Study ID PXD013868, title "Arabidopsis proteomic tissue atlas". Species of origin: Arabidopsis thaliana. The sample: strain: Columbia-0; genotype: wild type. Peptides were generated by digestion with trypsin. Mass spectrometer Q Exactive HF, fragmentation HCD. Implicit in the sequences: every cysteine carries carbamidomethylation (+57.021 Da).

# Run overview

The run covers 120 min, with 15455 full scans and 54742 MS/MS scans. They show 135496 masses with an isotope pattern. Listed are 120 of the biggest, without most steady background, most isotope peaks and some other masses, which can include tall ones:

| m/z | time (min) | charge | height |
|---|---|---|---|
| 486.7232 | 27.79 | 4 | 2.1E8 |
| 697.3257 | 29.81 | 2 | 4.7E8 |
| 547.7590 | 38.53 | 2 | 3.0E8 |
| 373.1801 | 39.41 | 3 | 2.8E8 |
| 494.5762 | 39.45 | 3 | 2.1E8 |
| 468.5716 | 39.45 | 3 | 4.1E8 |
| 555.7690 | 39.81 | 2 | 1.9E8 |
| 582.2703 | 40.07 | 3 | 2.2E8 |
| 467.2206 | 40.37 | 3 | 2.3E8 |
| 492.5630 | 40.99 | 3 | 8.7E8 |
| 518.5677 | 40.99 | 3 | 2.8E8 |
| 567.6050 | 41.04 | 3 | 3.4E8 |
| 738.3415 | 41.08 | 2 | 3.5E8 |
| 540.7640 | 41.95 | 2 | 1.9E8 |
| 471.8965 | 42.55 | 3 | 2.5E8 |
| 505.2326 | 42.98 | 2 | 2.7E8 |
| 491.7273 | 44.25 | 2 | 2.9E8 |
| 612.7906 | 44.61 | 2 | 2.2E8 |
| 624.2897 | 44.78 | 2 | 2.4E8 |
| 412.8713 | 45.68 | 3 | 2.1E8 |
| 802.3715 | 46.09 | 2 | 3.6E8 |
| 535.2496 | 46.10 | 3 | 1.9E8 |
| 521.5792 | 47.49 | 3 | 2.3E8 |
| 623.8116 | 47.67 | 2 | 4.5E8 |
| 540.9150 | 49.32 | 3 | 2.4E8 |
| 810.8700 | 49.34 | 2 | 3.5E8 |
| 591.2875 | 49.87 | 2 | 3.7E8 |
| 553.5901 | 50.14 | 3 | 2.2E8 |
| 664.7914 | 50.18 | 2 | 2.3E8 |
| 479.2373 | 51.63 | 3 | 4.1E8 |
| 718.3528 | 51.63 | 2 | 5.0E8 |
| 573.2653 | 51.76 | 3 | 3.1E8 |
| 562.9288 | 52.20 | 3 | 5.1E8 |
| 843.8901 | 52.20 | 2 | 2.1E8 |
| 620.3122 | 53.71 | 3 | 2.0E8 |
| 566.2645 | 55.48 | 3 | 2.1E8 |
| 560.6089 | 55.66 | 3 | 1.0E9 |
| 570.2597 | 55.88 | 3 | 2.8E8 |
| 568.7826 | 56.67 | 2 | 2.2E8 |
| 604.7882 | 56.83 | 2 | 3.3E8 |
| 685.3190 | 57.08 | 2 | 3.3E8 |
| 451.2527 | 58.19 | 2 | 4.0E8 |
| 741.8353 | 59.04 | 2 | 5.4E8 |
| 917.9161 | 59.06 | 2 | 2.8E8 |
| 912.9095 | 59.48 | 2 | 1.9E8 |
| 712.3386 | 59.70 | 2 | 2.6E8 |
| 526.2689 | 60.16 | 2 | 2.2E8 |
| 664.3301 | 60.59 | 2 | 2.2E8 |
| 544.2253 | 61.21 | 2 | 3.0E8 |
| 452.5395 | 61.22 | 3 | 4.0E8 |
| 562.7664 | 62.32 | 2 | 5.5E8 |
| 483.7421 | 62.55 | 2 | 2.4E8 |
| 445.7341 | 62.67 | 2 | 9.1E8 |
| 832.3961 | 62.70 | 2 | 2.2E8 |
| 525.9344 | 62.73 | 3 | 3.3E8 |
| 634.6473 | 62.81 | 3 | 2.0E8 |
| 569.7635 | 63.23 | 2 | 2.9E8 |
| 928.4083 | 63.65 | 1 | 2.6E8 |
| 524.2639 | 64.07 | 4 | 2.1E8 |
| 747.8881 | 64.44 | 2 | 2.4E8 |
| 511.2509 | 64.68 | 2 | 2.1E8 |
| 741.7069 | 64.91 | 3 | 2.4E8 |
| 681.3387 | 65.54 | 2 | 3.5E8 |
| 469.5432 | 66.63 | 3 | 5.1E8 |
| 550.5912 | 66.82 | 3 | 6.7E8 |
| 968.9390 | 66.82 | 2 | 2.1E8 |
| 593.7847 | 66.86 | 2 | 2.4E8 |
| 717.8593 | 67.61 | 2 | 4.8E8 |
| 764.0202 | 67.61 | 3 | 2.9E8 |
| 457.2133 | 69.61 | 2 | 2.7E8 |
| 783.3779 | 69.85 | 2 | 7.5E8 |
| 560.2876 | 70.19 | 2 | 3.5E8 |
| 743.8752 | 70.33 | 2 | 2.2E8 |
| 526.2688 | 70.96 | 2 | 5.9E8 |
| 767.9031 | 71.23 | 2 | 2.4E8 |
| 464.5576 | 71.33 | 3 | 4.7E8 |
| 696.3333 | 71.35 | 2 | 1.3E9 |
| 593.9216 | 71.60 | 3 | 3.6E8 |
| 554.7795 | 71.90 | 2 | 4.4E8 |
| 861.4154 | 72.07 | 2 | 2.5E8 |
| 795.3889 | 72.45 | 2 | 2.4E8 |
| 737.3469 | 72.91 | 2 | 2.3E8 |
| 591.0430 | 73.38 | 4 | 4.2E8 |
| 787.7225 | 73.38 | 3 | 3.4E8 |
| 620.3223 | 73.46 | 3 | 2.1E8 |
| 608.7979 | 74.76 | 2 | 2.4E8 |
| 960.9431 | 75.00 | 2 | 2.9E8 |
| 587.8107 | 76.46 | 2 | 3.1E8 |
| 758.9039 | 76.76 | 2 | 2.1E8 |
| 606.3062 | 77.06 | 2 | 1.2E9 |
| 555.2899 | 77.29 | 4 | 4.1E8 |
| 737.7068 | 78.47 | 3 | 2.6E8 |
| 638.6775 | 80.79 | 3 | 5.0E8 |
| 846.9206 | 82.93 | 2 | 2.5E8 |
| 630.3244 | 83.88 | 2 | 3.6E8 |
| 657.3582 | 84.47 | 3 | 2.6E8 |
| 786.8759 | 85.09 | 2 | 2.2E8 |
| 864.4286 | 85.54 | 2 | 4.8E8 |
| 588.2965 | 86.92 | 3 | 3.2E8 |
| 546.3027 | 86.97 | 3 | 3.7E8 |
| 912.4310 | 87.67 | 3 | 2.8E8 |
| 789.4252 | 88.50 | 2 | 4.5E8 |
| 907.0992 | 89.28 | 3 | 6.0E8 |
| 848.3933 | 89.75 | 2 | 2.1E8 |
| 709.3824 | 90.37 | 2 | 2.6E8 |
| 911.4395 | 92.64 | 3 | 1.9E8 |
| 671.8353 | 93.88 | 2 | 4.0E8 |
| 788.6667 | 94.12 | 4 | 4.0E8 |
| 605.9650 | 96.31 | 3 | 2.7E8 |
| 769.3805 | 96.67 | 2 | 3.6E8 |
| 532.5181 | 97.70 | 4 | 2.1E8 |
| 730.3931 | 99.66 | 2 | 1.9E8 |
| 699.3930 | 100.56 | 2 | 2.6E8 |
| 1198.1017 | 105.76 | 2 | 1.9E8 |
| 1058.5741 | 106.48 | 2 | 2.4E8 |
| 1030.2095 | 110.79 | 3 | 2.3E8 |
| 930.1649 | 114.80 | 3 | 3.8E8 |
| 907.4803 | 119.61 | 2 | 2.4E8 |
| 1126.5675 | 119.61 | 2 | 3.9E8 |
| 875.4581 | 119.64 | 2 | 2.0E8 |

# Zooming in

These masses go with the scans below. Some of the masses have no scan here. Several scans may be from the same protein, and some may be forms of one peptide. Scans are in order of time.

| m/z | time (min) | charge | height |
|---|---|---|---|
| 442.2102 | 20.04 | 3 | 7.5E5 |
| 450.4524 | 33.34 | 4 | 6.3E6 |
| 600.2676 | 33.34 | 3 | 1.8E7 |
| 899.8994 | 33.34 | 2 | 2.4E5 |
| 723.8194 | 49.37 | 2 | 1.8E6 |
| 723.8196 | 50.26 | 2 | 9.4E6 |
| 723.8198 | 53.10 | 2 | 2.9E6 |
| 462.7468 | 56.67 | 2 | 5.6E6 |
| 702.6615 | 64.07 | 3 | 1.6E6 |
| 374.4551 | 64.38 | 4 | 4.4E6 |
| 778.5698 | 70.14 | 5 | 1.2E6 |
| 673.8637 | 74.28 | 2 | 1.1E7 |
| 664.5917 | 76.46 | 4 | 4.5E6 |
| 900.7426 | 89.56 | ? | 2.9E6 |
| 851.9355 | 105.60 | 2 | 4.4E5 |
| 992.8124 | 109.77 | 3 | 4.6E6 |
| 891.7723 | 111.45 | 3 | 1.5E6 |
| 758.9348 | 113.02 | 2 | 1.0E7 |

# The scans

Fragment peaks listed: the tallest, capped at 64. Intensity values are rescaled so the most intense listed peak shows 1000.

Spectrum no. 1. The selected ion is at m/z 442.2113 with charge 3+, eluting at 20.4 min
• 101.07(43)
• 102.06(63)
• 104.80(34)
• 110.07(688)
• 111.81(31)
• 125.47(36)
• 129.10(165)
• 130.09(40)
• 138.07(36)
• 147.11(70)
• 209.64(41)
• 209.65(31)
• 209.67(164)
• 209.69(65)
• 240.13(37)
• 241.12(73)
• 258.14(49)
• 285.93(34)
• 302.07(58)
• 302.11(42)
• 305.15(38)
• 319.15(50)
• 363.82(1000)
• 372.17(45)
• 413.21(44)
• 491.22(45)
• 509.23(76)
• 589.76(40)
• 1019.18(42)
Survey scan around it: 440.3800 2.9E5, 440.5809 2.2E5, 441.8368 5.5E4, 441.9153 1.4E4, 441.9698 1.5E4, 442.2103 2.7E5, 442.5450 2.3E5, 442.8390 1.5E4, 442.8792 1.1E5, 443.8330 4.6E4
ID: HSFHQFQHEK
Confidence in the match: almost certain, 99%
Protein: DExH-box ATP-dependent RNA helicase DExH10 (HEN2, Q9ZVW2)
Interpreted peaks: 110.07: immonium H, 129.10: y1-H2O+, 509.23: b4+, 147.11: y1+, 102.06: immonium E, 319.15: b5++, 258.14: y2-H2O+, 372.17: b3+, 491.22: b4-H2O+, 101.07: immonium Q, 130.09: y1-NH3+, 589.76: b9++

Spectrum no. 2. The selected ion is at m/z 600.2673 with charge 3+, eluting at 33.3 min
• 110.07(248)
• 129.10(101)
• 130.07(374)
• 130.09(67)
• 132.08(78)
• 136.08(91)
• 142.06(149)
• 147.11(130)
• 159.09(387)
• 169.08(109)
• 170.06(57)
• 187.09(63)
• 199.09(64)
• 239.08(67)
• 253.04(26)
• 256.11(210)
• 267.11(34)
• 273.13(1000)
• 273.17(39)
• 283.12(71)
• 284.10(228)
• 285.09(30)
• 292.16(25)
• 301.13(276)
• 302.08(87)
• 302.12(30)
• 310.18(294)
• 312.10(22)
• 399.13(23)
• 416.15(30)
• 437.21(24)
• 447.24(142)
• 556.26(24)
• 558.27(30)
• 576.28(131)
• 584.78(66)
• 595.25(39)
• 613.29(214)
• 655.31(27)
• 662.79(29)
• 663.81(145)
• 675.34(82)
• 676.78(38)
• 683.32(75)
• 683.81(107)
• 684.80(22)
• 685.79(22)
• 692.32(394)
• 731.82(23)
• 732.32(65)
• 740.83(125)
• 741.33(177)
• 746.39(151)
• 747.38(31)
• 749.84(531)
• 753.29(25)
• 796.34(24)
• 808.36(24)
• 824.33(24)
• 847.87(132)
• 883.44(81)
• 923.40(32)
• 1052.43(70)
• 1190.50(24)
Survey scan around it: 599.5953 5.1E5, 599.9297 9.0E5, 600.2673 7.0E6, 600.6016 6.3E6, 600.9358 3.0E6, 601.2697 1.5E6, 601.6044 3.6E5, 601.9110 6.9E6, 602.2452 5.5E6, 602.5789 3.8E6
ID: NWDGTGGNNHAVEHYK
Confidence in the match: almost certain, 99%
Protein: Ubiquitin carboxyl-terminal hydrolase 14 (UBP14, Q8L6Y1)
Interpreted peaks: 273.13: a2+, 749.84: y14++, 692.32: y13++, 159.09: immonium W, 310.18: y2+, 301.13: b2+, 110.07: immonium H, 284.10: b2-NH3+, 613.29: y11++, 741.33: y14-NH3++, 746.39: y6+, 663.81: y12++, 447.24: y3+, 576.28: y4+, 147.11: y1+, 740.83: y14-H2O++, 683.81: y13-NH3++, 129.10: y1-H2O+, 136.08: immonium Y, 675.34: y5+, 883.44: y7+, 683.32: y13-H2O++, 283.12: b2-H2O+, 130.09: y1-NH3+, 584.78: y10++, 676.78: b13++, 267.11: int EH, 416.15: b3+, 558.27: y4-H2O+, 292.16: y2-H2O+, 556.26: y9++, 437.21: int HAVE, 399.13: b3-NH3+

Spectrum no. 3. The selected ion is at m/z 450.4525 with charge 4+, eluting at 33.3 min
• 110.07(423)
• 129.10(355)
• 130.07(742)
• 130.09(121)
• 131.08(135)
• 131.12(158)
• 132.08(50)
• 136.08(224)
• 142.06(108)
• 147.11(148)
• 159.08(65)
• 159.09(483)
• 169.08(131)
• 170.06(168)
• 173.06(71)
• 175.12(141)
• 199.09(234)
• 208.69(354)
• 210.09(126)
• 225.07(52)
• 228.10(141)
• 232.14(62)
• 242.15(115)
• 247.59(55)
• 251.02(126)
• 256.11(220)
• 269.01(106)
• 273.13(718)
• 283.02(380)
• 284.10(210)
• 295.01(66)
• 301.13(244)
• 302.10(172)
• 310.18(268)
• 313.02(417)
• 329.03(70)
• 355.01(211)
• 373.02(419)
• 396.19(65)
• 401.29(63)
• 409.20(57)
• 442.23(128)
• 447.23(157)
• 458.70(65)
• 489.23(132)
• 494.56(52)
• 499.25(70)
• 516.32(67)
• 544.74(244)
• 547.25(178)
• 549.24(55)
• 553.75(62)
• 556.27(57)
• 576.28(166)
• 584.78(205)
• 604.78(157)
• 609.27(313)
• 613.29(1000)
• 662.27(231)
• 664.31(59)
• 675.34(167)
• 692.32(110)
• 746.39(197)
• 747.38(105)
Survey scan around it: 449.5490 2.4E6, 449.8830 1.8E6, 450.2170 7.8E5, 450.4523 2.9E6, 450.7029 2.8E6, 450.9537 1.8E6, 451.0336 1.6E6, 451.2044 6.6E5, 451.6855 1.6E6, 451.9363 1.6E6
The same neutral mass as scan 2, in a different charge state and at about the same time. Recurring here: scan 2's y3+, y4+, y5+, y6+, y9++, y10++, y11++ and y13++.
ID: NWDGTGGNNHAVEHYK
Confidence in the match: almost certain, 99%
Protein: Ubiquitin carboxyl-terminal hydrolase 14 (UBP14, Q8L6Y1)
Interpreted peaks: 613.29: y11++, 273.13: a2+, 159.09: immonium W, 110.07: immonium H, 129.10: y1-H2O+, 310.18: y2+, 301.13: b2+, 136.08: immonium Y, 284.10: b2-NH3+, 584.78: y10++, 746.39: y6+, 675.34: y5+, 576.28: y4+, 604.78: y11-NH3++, 447.23: y3+, 147.11: y1+, 131.08: int GT-CO, 442.23: y7++, 130.09: y1-NH3+, 692.32: y13++, 173.06: int DG, 499.25: y8++, 159.08: int GT, 556.27: y9++, 409.20: y11+++

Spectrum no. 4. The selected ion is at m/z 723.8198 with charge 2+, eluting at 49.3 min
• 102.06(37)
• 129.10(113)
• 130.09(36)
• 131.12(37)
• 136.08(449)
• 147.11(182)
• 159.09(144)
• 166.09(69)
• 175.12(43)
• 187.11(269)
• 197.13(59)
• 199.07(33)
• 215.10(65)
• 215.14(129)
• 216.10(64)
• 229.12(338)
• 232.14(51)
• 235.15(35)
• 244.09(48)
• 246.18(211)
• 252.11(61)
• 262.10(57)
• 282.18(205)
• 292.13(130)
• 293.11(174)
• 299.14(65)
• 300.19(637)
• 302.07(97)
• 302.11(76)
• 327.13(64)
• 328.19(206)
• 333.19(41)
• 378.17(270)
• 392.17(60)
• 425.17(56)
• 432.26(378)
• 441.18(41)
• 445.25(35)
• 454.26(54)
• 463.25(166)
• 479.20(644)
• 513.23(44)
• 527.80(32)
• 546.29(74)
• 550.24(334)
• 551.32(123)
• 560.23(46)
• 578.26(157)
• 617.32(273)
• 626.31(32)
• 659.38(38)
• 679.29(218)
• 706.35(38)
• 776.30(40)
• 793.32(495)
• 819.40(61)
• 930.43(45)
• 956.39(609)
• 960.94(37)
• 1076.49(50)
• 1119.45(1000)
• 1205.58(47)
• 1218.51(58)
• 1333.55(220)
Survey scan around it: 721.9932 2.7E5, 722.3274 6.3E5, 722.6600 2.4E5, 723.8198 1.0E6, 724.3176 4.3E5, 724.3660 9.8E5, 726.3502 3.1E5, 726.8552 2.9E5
ID: IN(+0.98)VYYNEASCGR
Confidence in the match: almost certain, 99%
Protein: Tubulin beta-3 chain (TUBB3, Q9ASR0)
Interpreted peaks: 1119.45: y9+, 479.20: y4+, 300.19: a3+, 956.39: y8+, 793.32: y7+, 136.08: immonium Y, 229.12: b2+, 550.24: y5+, 378.17: int N(+0.98)VY, 187.11: int N(+0.98)V-CO, 1333.55: y11+, 679.29: y6+, 328.19: b3+, 299.14: int YY-CO, 215.10: int N(+0.98)V, 327.13: int YY, 216.10: int NE-CO, 392.17: y3+, 1218.51: y10+, 232.14: y2+, 244.09: int NE, 560.23: y9++, 175.12: y1+, 441.18: int YYN, 776.30: y7-NH3+, 102.06: immonium E

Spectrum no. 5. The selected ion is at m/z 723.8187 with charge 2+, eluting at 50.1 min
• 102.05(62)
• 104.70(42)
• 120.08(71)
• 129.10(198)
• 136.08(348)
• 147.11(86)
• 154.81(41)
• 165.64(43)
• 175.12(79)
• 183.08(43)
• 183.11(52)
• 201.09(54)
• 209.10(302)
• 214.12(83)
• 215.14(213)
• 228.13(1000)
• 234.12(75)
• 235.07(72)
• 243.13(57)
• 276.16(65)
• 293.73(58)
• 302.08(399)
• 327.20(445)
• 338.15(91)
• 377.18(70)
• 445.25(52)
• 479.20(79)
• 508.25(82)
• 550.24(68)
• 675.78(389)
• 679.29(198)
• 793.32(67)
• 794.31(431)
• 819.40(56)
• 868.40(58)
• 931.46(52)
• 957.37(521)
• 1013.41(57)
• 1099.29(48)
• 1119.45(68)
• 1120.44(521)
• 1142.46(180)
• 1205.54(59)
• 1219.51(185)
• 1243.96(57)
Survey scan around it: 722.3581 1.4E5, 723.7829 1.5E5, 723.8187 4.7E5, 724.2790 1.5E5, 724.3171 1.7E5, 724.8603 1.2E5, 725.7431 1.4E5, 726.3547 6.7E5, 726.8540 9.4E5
Same precursor as scan 4. A modification may sit on another residue here, which would move the fragments between the two sites. Shared peaks include that scan's y1+, y4+, y5+ and y6+.
ID: INVYYN(+0.98)EASCGR
Confidence in the match: almost certain, 99%
Protein: Tubulin beta-3 chain (TUBB3, Q9ASR0)
Interpreted peaks: 228.13: b2+, 957.37: y8+, 1120.44: y9+, 327.20: b3+, 794.31: y7+, 136.08: immonium Y, 679.29: y6+, 1219.51: y10+, 214.12: int NV, 479.20: y4+, 175.12: y1+, 377.18: int NVY, 550.24: y5+, 102.05: immonium E, 201.09: int EA, 183.08: int EA-H2O

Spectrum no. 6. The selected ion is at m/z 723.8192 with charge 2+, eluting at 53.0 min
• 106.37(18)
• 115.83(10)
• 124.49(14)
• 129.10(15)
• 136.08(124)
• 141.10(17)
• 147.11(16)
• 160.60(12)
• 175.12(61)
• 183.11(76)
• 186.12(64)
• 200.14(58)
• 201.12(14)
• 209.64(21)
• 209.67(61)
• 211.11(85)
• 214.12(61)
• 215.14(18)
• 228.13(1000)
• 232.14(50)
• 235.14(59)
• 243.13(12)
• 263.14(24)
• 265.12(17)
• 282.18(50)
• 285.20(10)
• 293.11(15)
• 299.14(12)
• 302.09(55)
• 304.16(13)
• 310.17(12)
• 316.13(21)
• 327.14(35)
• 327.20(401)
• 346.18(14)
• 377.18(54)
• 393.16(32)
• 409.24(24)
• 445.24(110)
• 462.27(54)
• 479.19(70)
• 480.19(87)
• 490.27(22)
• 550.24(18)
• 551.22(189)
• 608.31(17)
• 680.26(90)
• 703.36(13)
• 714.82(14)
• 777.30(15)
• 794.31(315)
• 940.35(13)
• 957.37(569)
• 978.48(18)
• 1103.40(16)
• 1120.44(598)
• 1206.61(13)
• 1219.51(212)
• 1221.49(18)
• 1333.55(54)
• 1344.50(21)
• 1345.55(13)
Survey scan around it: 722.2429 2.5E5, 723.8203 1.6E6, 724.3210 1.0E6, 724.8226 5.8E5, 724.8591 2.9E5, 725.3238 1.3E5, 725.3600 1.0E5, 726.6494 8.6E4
ID: no reliable match

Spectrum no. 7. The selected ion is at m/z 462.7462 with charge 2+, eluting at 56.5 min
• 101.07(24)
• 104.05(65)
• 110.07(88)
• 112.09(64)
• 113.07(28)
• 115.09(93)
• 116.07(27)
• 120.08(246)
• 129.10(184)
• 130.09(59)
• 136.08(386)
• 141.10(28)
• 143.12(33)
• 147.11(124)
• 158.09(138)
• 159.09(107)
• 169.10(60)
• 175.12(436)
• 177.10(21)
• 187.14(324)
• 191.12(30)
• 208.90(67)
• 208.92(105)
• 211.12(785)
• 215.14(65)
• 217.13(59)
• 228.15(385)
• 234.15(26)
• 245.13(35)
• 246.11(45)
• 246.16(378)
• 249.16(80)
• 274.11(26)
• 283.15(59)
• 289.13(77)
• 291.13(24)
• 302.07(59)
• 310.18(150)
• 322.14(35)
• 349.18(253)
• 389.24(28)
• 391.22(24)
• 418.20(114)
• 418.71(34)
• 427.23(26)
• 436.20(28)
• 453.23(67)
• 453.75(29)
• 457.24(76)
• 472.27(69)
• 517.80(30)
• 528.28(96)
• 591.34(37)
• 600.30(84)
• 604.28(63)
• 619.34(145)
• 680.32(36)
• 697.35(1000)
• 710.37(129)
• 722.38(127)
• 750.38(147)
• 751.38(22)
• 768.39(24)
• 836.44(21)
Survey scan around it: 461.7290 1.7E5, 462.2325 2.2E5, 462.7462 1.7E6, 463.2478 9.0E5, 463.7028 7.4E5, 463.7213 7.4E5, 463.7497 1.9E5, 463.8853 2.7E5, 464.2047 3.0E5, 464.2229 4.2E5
ID: ARPFFMR
Confidence in the match: almost certain, 99%
Protein: Amidophosphoribosyltransferase 2, chloroplastic (ASE2, Q9STG9) (or a close relative)
Interpreted peaks: 697.35: y5+, 211.12: b2-NH3+, 175.12: y1+, 228.15: b2+, 349.18: y5++, 120.08: immonium F, 310.18: b5++, 750.38: b6+, 619.34: b5+, 158.09: y1-NH3+, 722.38: a6+, 600.30: y4+, 289.13: y2-NH3+, 472.27: b4+, 453.23: y3+, 104.05: immonium M, 112.09: immonium R-NH3, 217.13: int PF-CO, 591.34: a5+, 680.32: y5-NH3+, 245.13: int PF, 418.71: y6-NH3++, 453.75: precursor-H2O++, 436.20: y3-NH3+, 427.23: y6++

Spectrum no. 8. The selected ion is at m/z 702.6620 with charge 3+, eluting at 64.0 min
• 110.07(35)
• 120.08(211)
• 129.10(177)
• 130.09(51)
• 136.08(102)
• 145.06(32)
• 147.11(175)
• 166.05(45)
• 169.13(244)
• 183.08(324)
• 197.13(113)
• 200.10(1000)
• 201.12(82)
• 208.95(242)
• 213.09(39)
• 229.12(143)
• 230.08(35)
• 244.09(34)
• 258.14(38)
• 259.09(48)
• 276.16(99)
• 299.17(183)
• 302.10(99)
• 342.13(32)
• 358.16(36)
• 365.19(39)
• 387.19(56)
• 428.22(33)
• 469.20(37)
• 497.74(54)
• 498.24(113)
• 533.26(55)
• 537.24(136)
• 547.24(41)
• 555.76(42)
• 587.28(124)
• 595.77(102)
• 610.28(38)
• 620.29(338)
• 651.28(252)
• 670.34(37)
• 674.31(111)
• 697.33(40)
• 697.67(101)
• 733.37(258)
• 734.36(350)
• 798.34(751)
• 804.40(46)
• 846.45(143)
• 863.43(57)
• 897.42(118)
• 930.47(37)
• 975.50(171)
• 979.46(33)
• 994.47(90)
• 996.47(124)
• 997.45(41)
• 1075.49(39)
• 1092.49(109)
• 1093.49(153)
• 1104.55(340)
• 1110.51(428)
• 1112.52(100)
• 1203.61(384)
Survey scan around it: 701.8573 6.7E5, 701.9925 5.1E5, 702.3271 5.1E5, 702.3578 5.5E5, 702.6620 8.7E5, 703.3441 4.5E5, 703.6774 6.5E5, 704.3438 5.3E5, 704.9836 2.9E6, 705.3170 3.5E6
ID: EETIHGTLDNPVFNGDM(+15.99)AK as its M+2 isotope
Confidence in the match: almost certain, 99%
Protein: DExH-box ATP-dependent RNA helicase DExH10 (HEN2, Q9ZVW2)
Interpreted peaks: 798.34: y7+, 1110.51: b10+, 651.28: y6+, 120.08: immonium F, 129.10: y1-H2O+, 147.11: y1+, 1093.49: b10-NH3+, 537.24: y5+, 587.28: y6-CH4SO+, 996.47: b9+, 897.42: y8+, 498.24: y9++ M+1, 1092.49: b10-H2O+, 595.77: b11-NH3++, 994.47: y9+, 201.12: y2-NH3+, 863.43: b8-H2O+, 387.19: int GTLD, 497.74: y9++, 130.09: y1-NH3+, 259.09: b2+, 555.76: b10++, 547.24: b10-NH3++, 365.19: y3+, 610.28: b5+, 930.47: y9-CH4SO+, 110.07: immonium H, 979.46: y18-NH3++, 342.13: b3-H2O+

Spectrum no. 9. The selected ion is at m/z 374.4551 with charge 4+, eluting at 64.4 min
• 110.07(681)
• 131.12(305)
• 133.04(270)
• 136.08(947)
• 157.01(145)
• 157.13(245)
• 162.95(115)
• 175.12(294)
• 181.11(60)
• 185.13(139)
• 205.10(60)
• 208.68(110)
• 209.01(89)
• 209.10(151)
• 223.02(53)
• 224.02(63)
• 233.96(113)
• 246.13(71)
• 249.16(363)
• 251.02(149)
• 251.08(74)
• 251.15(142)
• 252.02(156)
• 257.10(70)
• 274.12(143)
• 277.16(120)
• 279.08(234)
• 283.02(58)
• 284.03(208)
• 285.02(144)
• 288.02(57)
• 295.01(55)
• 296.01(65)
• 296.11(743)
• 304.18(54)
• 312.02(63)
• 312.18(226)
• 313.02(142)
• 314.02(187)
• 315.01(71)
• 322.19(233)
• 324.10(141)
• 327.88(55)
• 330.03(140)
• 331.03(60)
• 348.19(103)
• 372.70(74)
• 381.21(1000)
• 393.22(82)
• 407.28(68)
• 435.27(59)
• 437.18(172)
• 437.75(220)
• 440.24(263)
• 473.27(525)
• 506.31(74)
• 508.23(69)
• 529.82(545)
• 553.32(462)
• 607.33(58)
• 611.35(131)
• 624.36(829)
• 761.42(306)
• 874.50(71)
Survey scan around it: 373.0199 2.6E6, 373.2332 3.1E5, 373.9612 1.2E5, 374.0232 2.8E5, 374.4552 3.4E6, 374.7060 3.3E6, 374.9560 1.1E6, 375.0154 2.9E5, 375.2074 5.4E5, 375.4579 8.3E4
ID: LCYLALHALQHR
Confidence in the match: almost certain, 99%
Protein: Amidophosphoribosyltransferase 2, chloroplastic (ASE2, Q9STG9) (or a close relative)
Interpreted peaks: 381.21: y6++, 136.08: immonium Y, 624.36: y5+, 296.11: int CY-CO, 110.07: immonium H, 529.82: y9++, 473.27: y8++, 553.32: y4+, 249.16: int YL-CO, 761.42: y6+, 175.12: y1+, 133.04: immonium C(cam), 440.24: y3+, 157.13: int LA-CO, 322.19: int ALH, 312.18: y2+, 437.75: y7++, 437.18: b3+, 209.10: int HA, 274.12: b2+, 251.15: int LH, 324.10: int CY, 185.13: int LA, 611.35: y10++, 277.16: int YL, 348.19: int YLA, 393.22: int ALHA, 372.70: y6-NH3++, 246.13: a2+, 874.50: y7+, 508.23: int CYLA, 181.11: int HA-CO, 435.27: int LALH, 607.33: y5-NH3+

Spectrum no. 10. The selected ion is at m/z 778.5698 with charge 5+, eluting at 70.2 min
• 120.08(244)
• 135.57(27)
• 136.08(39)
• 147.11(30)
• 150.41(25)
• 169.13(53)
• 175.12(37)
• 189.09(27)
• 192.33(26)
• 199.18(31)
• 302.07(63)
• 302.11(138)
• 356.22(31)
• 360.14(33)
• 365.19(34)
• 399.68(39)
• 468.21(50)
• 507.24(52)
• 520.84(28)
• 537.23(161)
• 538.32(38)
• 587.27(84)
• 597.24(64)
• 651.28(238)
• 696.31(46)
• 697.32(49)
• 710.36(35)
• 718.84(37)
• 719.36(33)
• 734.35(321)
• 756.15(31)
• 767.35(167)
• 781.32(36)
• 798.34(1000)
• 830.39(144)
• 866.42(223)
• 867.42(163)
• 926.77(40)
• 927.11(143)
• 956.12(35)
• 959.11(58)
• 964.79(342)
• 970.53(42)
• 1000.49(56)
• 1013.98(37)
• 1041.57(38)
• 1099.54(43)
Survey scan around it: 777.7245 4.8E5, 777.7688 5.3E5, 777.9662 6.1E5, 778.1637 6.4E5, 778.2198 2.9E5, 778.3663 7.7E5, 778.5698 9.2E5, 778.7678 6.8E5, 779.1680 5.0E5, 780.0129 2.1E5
ID: ACVHEVAVPNDYTPTKEETIHGTLDNPVFNGDM(+15.99)AK as its M+3 isotope
Confidence in the match: highly likely, 85%
Protein: DExH-box ATP-dependent RNA helicase DExH10 (HEN2, Q9ZVW2)
Interpreted peaks: 798.34: y7+, 964.79: b26+++, 734.35: y7-CH4SO+, 120.08: immonium F, 651.28: y6+, 866.42: b8+, 767.35: b7+, 537.23: y5+, 927.11: b25+++ M+1, 597.24: b5+, 468.21: b4+, 696.31: b6+, 926.77: b25+++, 399.68: y7++, 136.08: immonium Y, 781.32: y7-NH3+, 365.19: y3+, 360.14: int EET, 147.11: y1+

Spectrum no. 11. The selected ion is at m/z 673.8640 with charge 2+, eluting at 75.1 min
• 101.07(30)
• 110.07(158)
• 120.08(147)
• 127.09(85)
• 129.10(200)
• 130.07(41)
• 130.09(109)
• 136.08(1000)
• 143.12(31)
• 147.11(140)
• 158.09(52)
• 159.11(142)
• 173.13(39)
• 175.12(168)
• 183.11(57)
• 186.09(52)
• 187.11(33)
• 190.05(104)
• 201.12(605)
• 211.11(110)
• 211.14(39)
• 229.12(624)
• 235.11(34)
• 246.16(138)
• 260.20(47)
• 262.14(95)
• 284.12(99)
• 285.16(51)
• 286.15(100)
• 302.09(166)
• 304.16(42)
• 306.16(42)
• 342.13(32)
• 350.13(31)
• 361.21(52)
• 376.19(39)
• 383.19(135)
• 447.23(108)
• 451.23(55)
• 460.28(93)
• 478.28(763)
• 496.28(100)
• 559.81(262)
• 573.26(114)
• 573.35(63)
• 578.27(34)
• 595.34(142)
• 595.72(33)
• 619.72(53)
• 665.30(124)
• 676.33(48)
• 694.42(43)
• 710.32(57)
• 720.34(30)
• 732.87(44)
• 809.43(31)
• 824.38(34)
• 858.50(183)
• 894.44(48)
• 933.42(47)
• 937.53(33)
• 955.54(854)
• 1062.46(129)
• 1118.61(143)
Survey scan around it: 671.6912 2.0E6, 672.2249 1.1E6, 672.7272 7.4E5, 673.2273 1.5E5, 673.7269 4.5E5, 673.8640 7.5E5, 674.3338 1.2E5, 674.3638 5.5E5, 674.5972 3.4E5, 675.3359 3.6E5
ID: EVYPGEVLVVDK
Confidence in the match: almost certain, 99%
Protein: Amidophosphoribosyltransferase 2, chloroplastic (ASE2, Q9STG9) (or a close relative)
Interpreted peaks: 136.08: immonium Y, 955.54: y9+, 478.28: y9++, 229.12: b2+, 201.12: a2+, 559.81: y10++, 129.10: y1-H2O+, 858.50: y8+, 1118.61: y10+, 595.34: int PGEVLV, 147.11: y1+, 383.19: int PGEV, 211.11: b2-H2O+, 130.09: y1-NH3+, 496.28: int PGEVL, 284.12: int PGE, 262.14: y2+, 460.28: y4+, 573.35: y5+, 361.21: y3+, 937.53: y9-H2O+

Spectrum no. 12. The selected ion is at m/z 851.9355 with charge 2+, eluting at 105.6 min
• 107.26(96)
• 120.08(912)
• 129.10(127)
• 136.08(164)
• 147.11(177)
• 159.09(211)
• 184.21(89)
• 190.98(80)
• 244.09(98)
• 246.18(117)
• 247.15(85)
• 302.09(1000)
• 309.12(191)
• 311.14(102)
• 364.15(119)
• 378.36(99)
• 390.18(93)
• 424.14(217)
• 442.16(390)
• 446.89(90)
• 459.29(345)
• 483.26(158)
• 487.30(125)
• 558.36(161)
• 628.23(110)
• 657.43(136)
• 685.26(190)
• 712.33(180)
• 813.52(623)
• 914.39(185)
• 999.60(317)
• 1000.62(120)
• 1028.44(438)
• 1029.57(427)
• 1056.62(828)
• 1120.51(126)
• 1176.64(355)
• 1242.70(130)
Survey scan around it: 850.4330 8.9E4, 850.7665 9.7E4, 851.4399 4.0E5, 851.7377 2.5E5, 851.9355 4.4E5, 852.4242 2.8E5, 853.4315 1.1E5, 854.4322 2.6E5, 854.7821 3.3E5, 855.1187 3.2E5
ID: EGGTDWGWGVVVNVVK as its M+1 isotope
Confidence in the match: almost certain, 99%
Protein: DExH-box ATP-dependent RNA helicase DExH10 (HEN2, Q9ZVW2)
Interpreted peaks: 1056.62: y10+, 813.52: y8+, 442.16: b5-H2O+, 459.29: y4+, 999.60: y9+, 159.09: immonium W, 685.26: b7-H2O+, 147.11: y1+, 558.36: y5+, 657.43: y6+, 1242.70: y11+, 129.10: y1-H2O+, 246.18: y2+, 628.23: b6-H2O+, 244.09: b3+

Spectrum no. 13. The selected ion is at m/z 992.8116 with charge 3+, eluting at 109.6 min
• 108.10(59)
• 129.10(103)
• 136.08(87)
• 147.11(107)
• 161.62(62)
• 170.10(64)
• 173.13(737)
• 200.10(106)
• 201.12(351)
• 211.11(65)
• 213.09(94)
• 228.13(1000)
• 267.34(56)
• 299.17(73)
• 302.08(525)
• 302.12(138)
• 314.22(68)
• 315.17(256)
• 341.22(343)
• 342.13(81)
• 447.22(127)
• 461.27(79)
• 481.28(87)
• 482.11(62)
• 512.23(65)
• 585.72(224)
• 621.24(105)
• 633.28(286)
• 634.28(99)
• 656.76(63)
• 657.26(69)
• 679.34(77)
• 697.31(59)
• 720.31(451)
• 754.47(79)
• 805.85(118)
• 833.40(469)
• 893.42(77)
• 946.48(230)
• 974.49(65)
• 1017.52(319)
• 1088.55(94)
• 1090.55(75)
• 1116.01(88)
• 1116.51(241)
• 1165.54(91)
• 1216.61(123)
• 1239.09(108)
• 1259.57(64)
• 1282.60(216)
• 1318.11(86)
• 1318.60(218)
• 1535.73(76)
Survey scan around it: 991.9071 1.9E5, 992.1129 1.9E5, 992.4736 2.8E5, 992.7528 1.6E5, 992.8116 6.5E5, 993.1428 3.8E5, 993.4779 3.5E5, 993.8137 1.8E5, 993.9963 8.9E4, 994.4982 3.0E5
ID: no confident match

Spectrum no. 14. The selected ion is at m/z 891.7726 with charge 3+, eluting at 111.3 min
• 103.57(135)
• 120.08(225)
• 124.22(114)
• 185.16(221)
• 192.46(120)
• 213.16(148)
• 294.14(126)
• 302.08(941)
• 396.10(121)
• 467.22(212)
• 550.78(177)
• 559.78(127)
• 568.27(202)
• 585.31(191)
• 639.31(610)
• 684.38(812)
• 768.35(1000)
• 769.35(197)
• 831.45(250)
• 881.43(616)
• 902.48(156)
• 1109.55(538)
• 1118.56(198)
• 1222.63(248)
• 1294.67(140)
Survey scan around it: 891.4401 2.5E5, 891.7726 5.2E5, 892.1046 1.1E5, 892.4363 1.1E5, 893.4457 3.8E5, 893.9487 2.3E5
ID: RSNGAVVFASETCALDLIEATYER as its M+1 isotope
Confidence in the match: almost certain, 99%
Protein: Amidophosphoribosyltransferase 2, chloroplastic (ASE2, Q9STG9) (or a close relative)
Interpreted peaks: 768.35: y6+, 684.38: b7+, 881.43: y7+, 639.31: y5+, 1109.55: y9+, 831.45: b8+, 1222.63: y10+, 120.08: immonium F, 467.22: y3+, 568.27: y4+, 1118.56: b11+, 585.31: b6+, 550.78: b11-H2O++, 902.48: b9+, 559.78: b11++

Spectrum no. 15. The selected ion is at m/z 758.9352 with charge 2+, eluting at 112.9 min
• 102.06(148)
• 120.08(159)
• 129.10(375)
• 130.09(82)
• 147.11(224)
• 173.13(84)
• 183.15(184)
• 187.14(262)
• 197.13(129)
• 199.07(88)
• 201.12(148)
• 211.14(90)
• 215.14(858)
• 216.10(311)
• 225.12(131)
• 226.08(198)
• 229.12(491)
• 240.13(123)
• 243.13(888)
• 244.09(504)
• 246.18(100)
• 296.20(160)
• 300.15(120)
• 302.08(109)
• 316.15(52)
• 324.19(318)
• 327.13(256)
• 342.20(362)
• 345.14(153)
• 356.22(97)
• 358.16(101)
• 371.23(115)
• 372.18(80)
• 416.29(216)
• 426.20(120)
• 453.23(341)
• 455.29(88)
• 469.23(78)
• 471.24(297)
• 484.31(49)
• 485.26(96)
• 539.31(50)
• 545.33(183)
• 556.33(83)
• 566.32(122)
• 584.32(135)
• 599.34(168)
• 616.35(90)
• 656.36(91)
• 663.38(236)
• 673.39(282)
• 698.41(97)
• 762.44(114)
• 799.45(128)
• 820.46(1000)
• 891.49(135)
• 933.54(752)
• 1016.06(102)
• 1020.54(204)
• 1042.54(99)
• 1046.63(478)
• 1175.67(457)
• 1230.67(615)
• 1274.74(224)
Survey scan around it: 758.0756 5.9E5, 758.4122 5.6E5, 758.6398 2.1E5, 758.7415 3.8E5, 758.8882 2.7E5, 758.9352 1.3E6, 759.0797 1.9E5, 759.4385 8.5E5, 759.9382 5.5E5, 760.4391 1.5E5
ID: ELVELLFQEGLVK
Confidence in the match: almost certain, 99%
Protein: DExH-box ATP-dependent RNA helicase DExH10 (HEN2, Q9ZVW2)
Interpreted peaks: 820.46: y7+, 243.13: b2+, 215.14: a2+, 933.54: y8+, 229.12: int VE, 1046.63: y9+, 1175.67: y10+, 129.10: y1-H2O+, 342.20: b3+, 453.23: b4-H2O+, 324.19: b3-H2O+, 471.24: b4+, 673.39: y6+, 147.11: y1+, 1274.74: y11+, 416.29: y4+, 545.33: y5+, 120.08: immonium F, 201.12: int VE-CO, 102.06: a1+, 584.32: b5+, 225.12: b2-H2O+, 566.32: b5-H2O+, 300.15: int EGL, 246.18: y2+, 356.22: int ELL, 656.36: y6-NH3+, 455.29: int LVEL, 556.33: a5+, 130.09: y1-NH3+
Probably co-isolated: NETVDLEKIPIEEVFQQLK/3 at m/z 758.07, with 244.09: b2+, 345.14: b3+, 663.38: y5+, 891.49: y7+, 1020.54: y8+, 1042.54: b9+, 1230.67: y10+

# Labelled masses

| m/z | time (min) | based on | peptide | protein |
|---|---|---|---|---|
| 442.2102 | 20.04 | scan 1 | HSFHQFQHEK | HEN2 |
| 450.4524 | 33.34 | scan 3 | NWDGTGGNNHAVEHYK | UBP14 |
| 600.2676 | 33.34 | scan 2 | NWDGTGGNNHAVEHYK | UBP14 |
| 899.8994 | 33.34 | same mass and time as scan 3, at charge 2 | NWDGTGGNNHAVEHYK | UBP14 |
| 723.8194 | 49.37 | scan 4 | IN(+0.98)VYYNEASCGR | TUBB3 |
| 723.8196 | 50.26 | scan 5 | INVYYN(+0.98)EASCGR | TUBB3 |
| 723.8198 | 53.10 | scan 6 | unlabelled | - |
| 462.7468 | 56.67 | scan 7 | ARPFFMR | ASE2 (or a close relative) |
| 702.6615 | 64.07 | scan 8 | EETIHGTLDNPVFNGDM(+15.99)AK as its M+2 isotope | HEN2 |
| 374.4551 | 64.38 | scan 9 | LCYLALHALQHR | ASE2 (or a close relative) |
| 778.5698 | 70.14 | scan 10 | ACVHEVAVPNDYTPTKEETIHGTLDNPVFNGDM(+15.99)AK as its M+3 isotope | HEN2 |
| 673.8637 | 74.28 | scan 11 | EVYPGEVLVVDK | ASE2 (or a close relative) |
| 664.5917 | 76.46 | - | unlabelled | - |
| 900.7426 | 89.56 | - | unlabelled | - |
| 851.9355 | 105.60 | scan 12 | EGGTDWGWGVVVNVVK as its M+1 isotope | HEN2 |
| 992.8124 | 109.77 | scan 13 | unlabelled | - |
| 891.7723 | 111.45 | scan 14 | RSNGAVVFASETCALDLIEATYER as its M+1 isotope | ASE2 (or a close relative) |
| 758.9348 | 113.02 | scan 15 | ELVELLFQEGLVK | HEN2 |

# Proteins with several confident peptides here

- Scans 1, 8, 10, 12 and 15: 5 peptides of DExH-box ATP-dependent RNA helicase DExH10 (HEN2, Q9ZVW2). These scans cover residues 42-76, 415-427, 539-548 and 616-631 of its 995 residues.
- Scans 7, 9, 11 and 14: 4 peptides of Amidophosphoribosyltransferase 2, chloroplastic (ASE2, Q9STG9). These scans cover residues 101-112, 226-232 and 271-306 of its 561 residues. Each could also come from a close relative.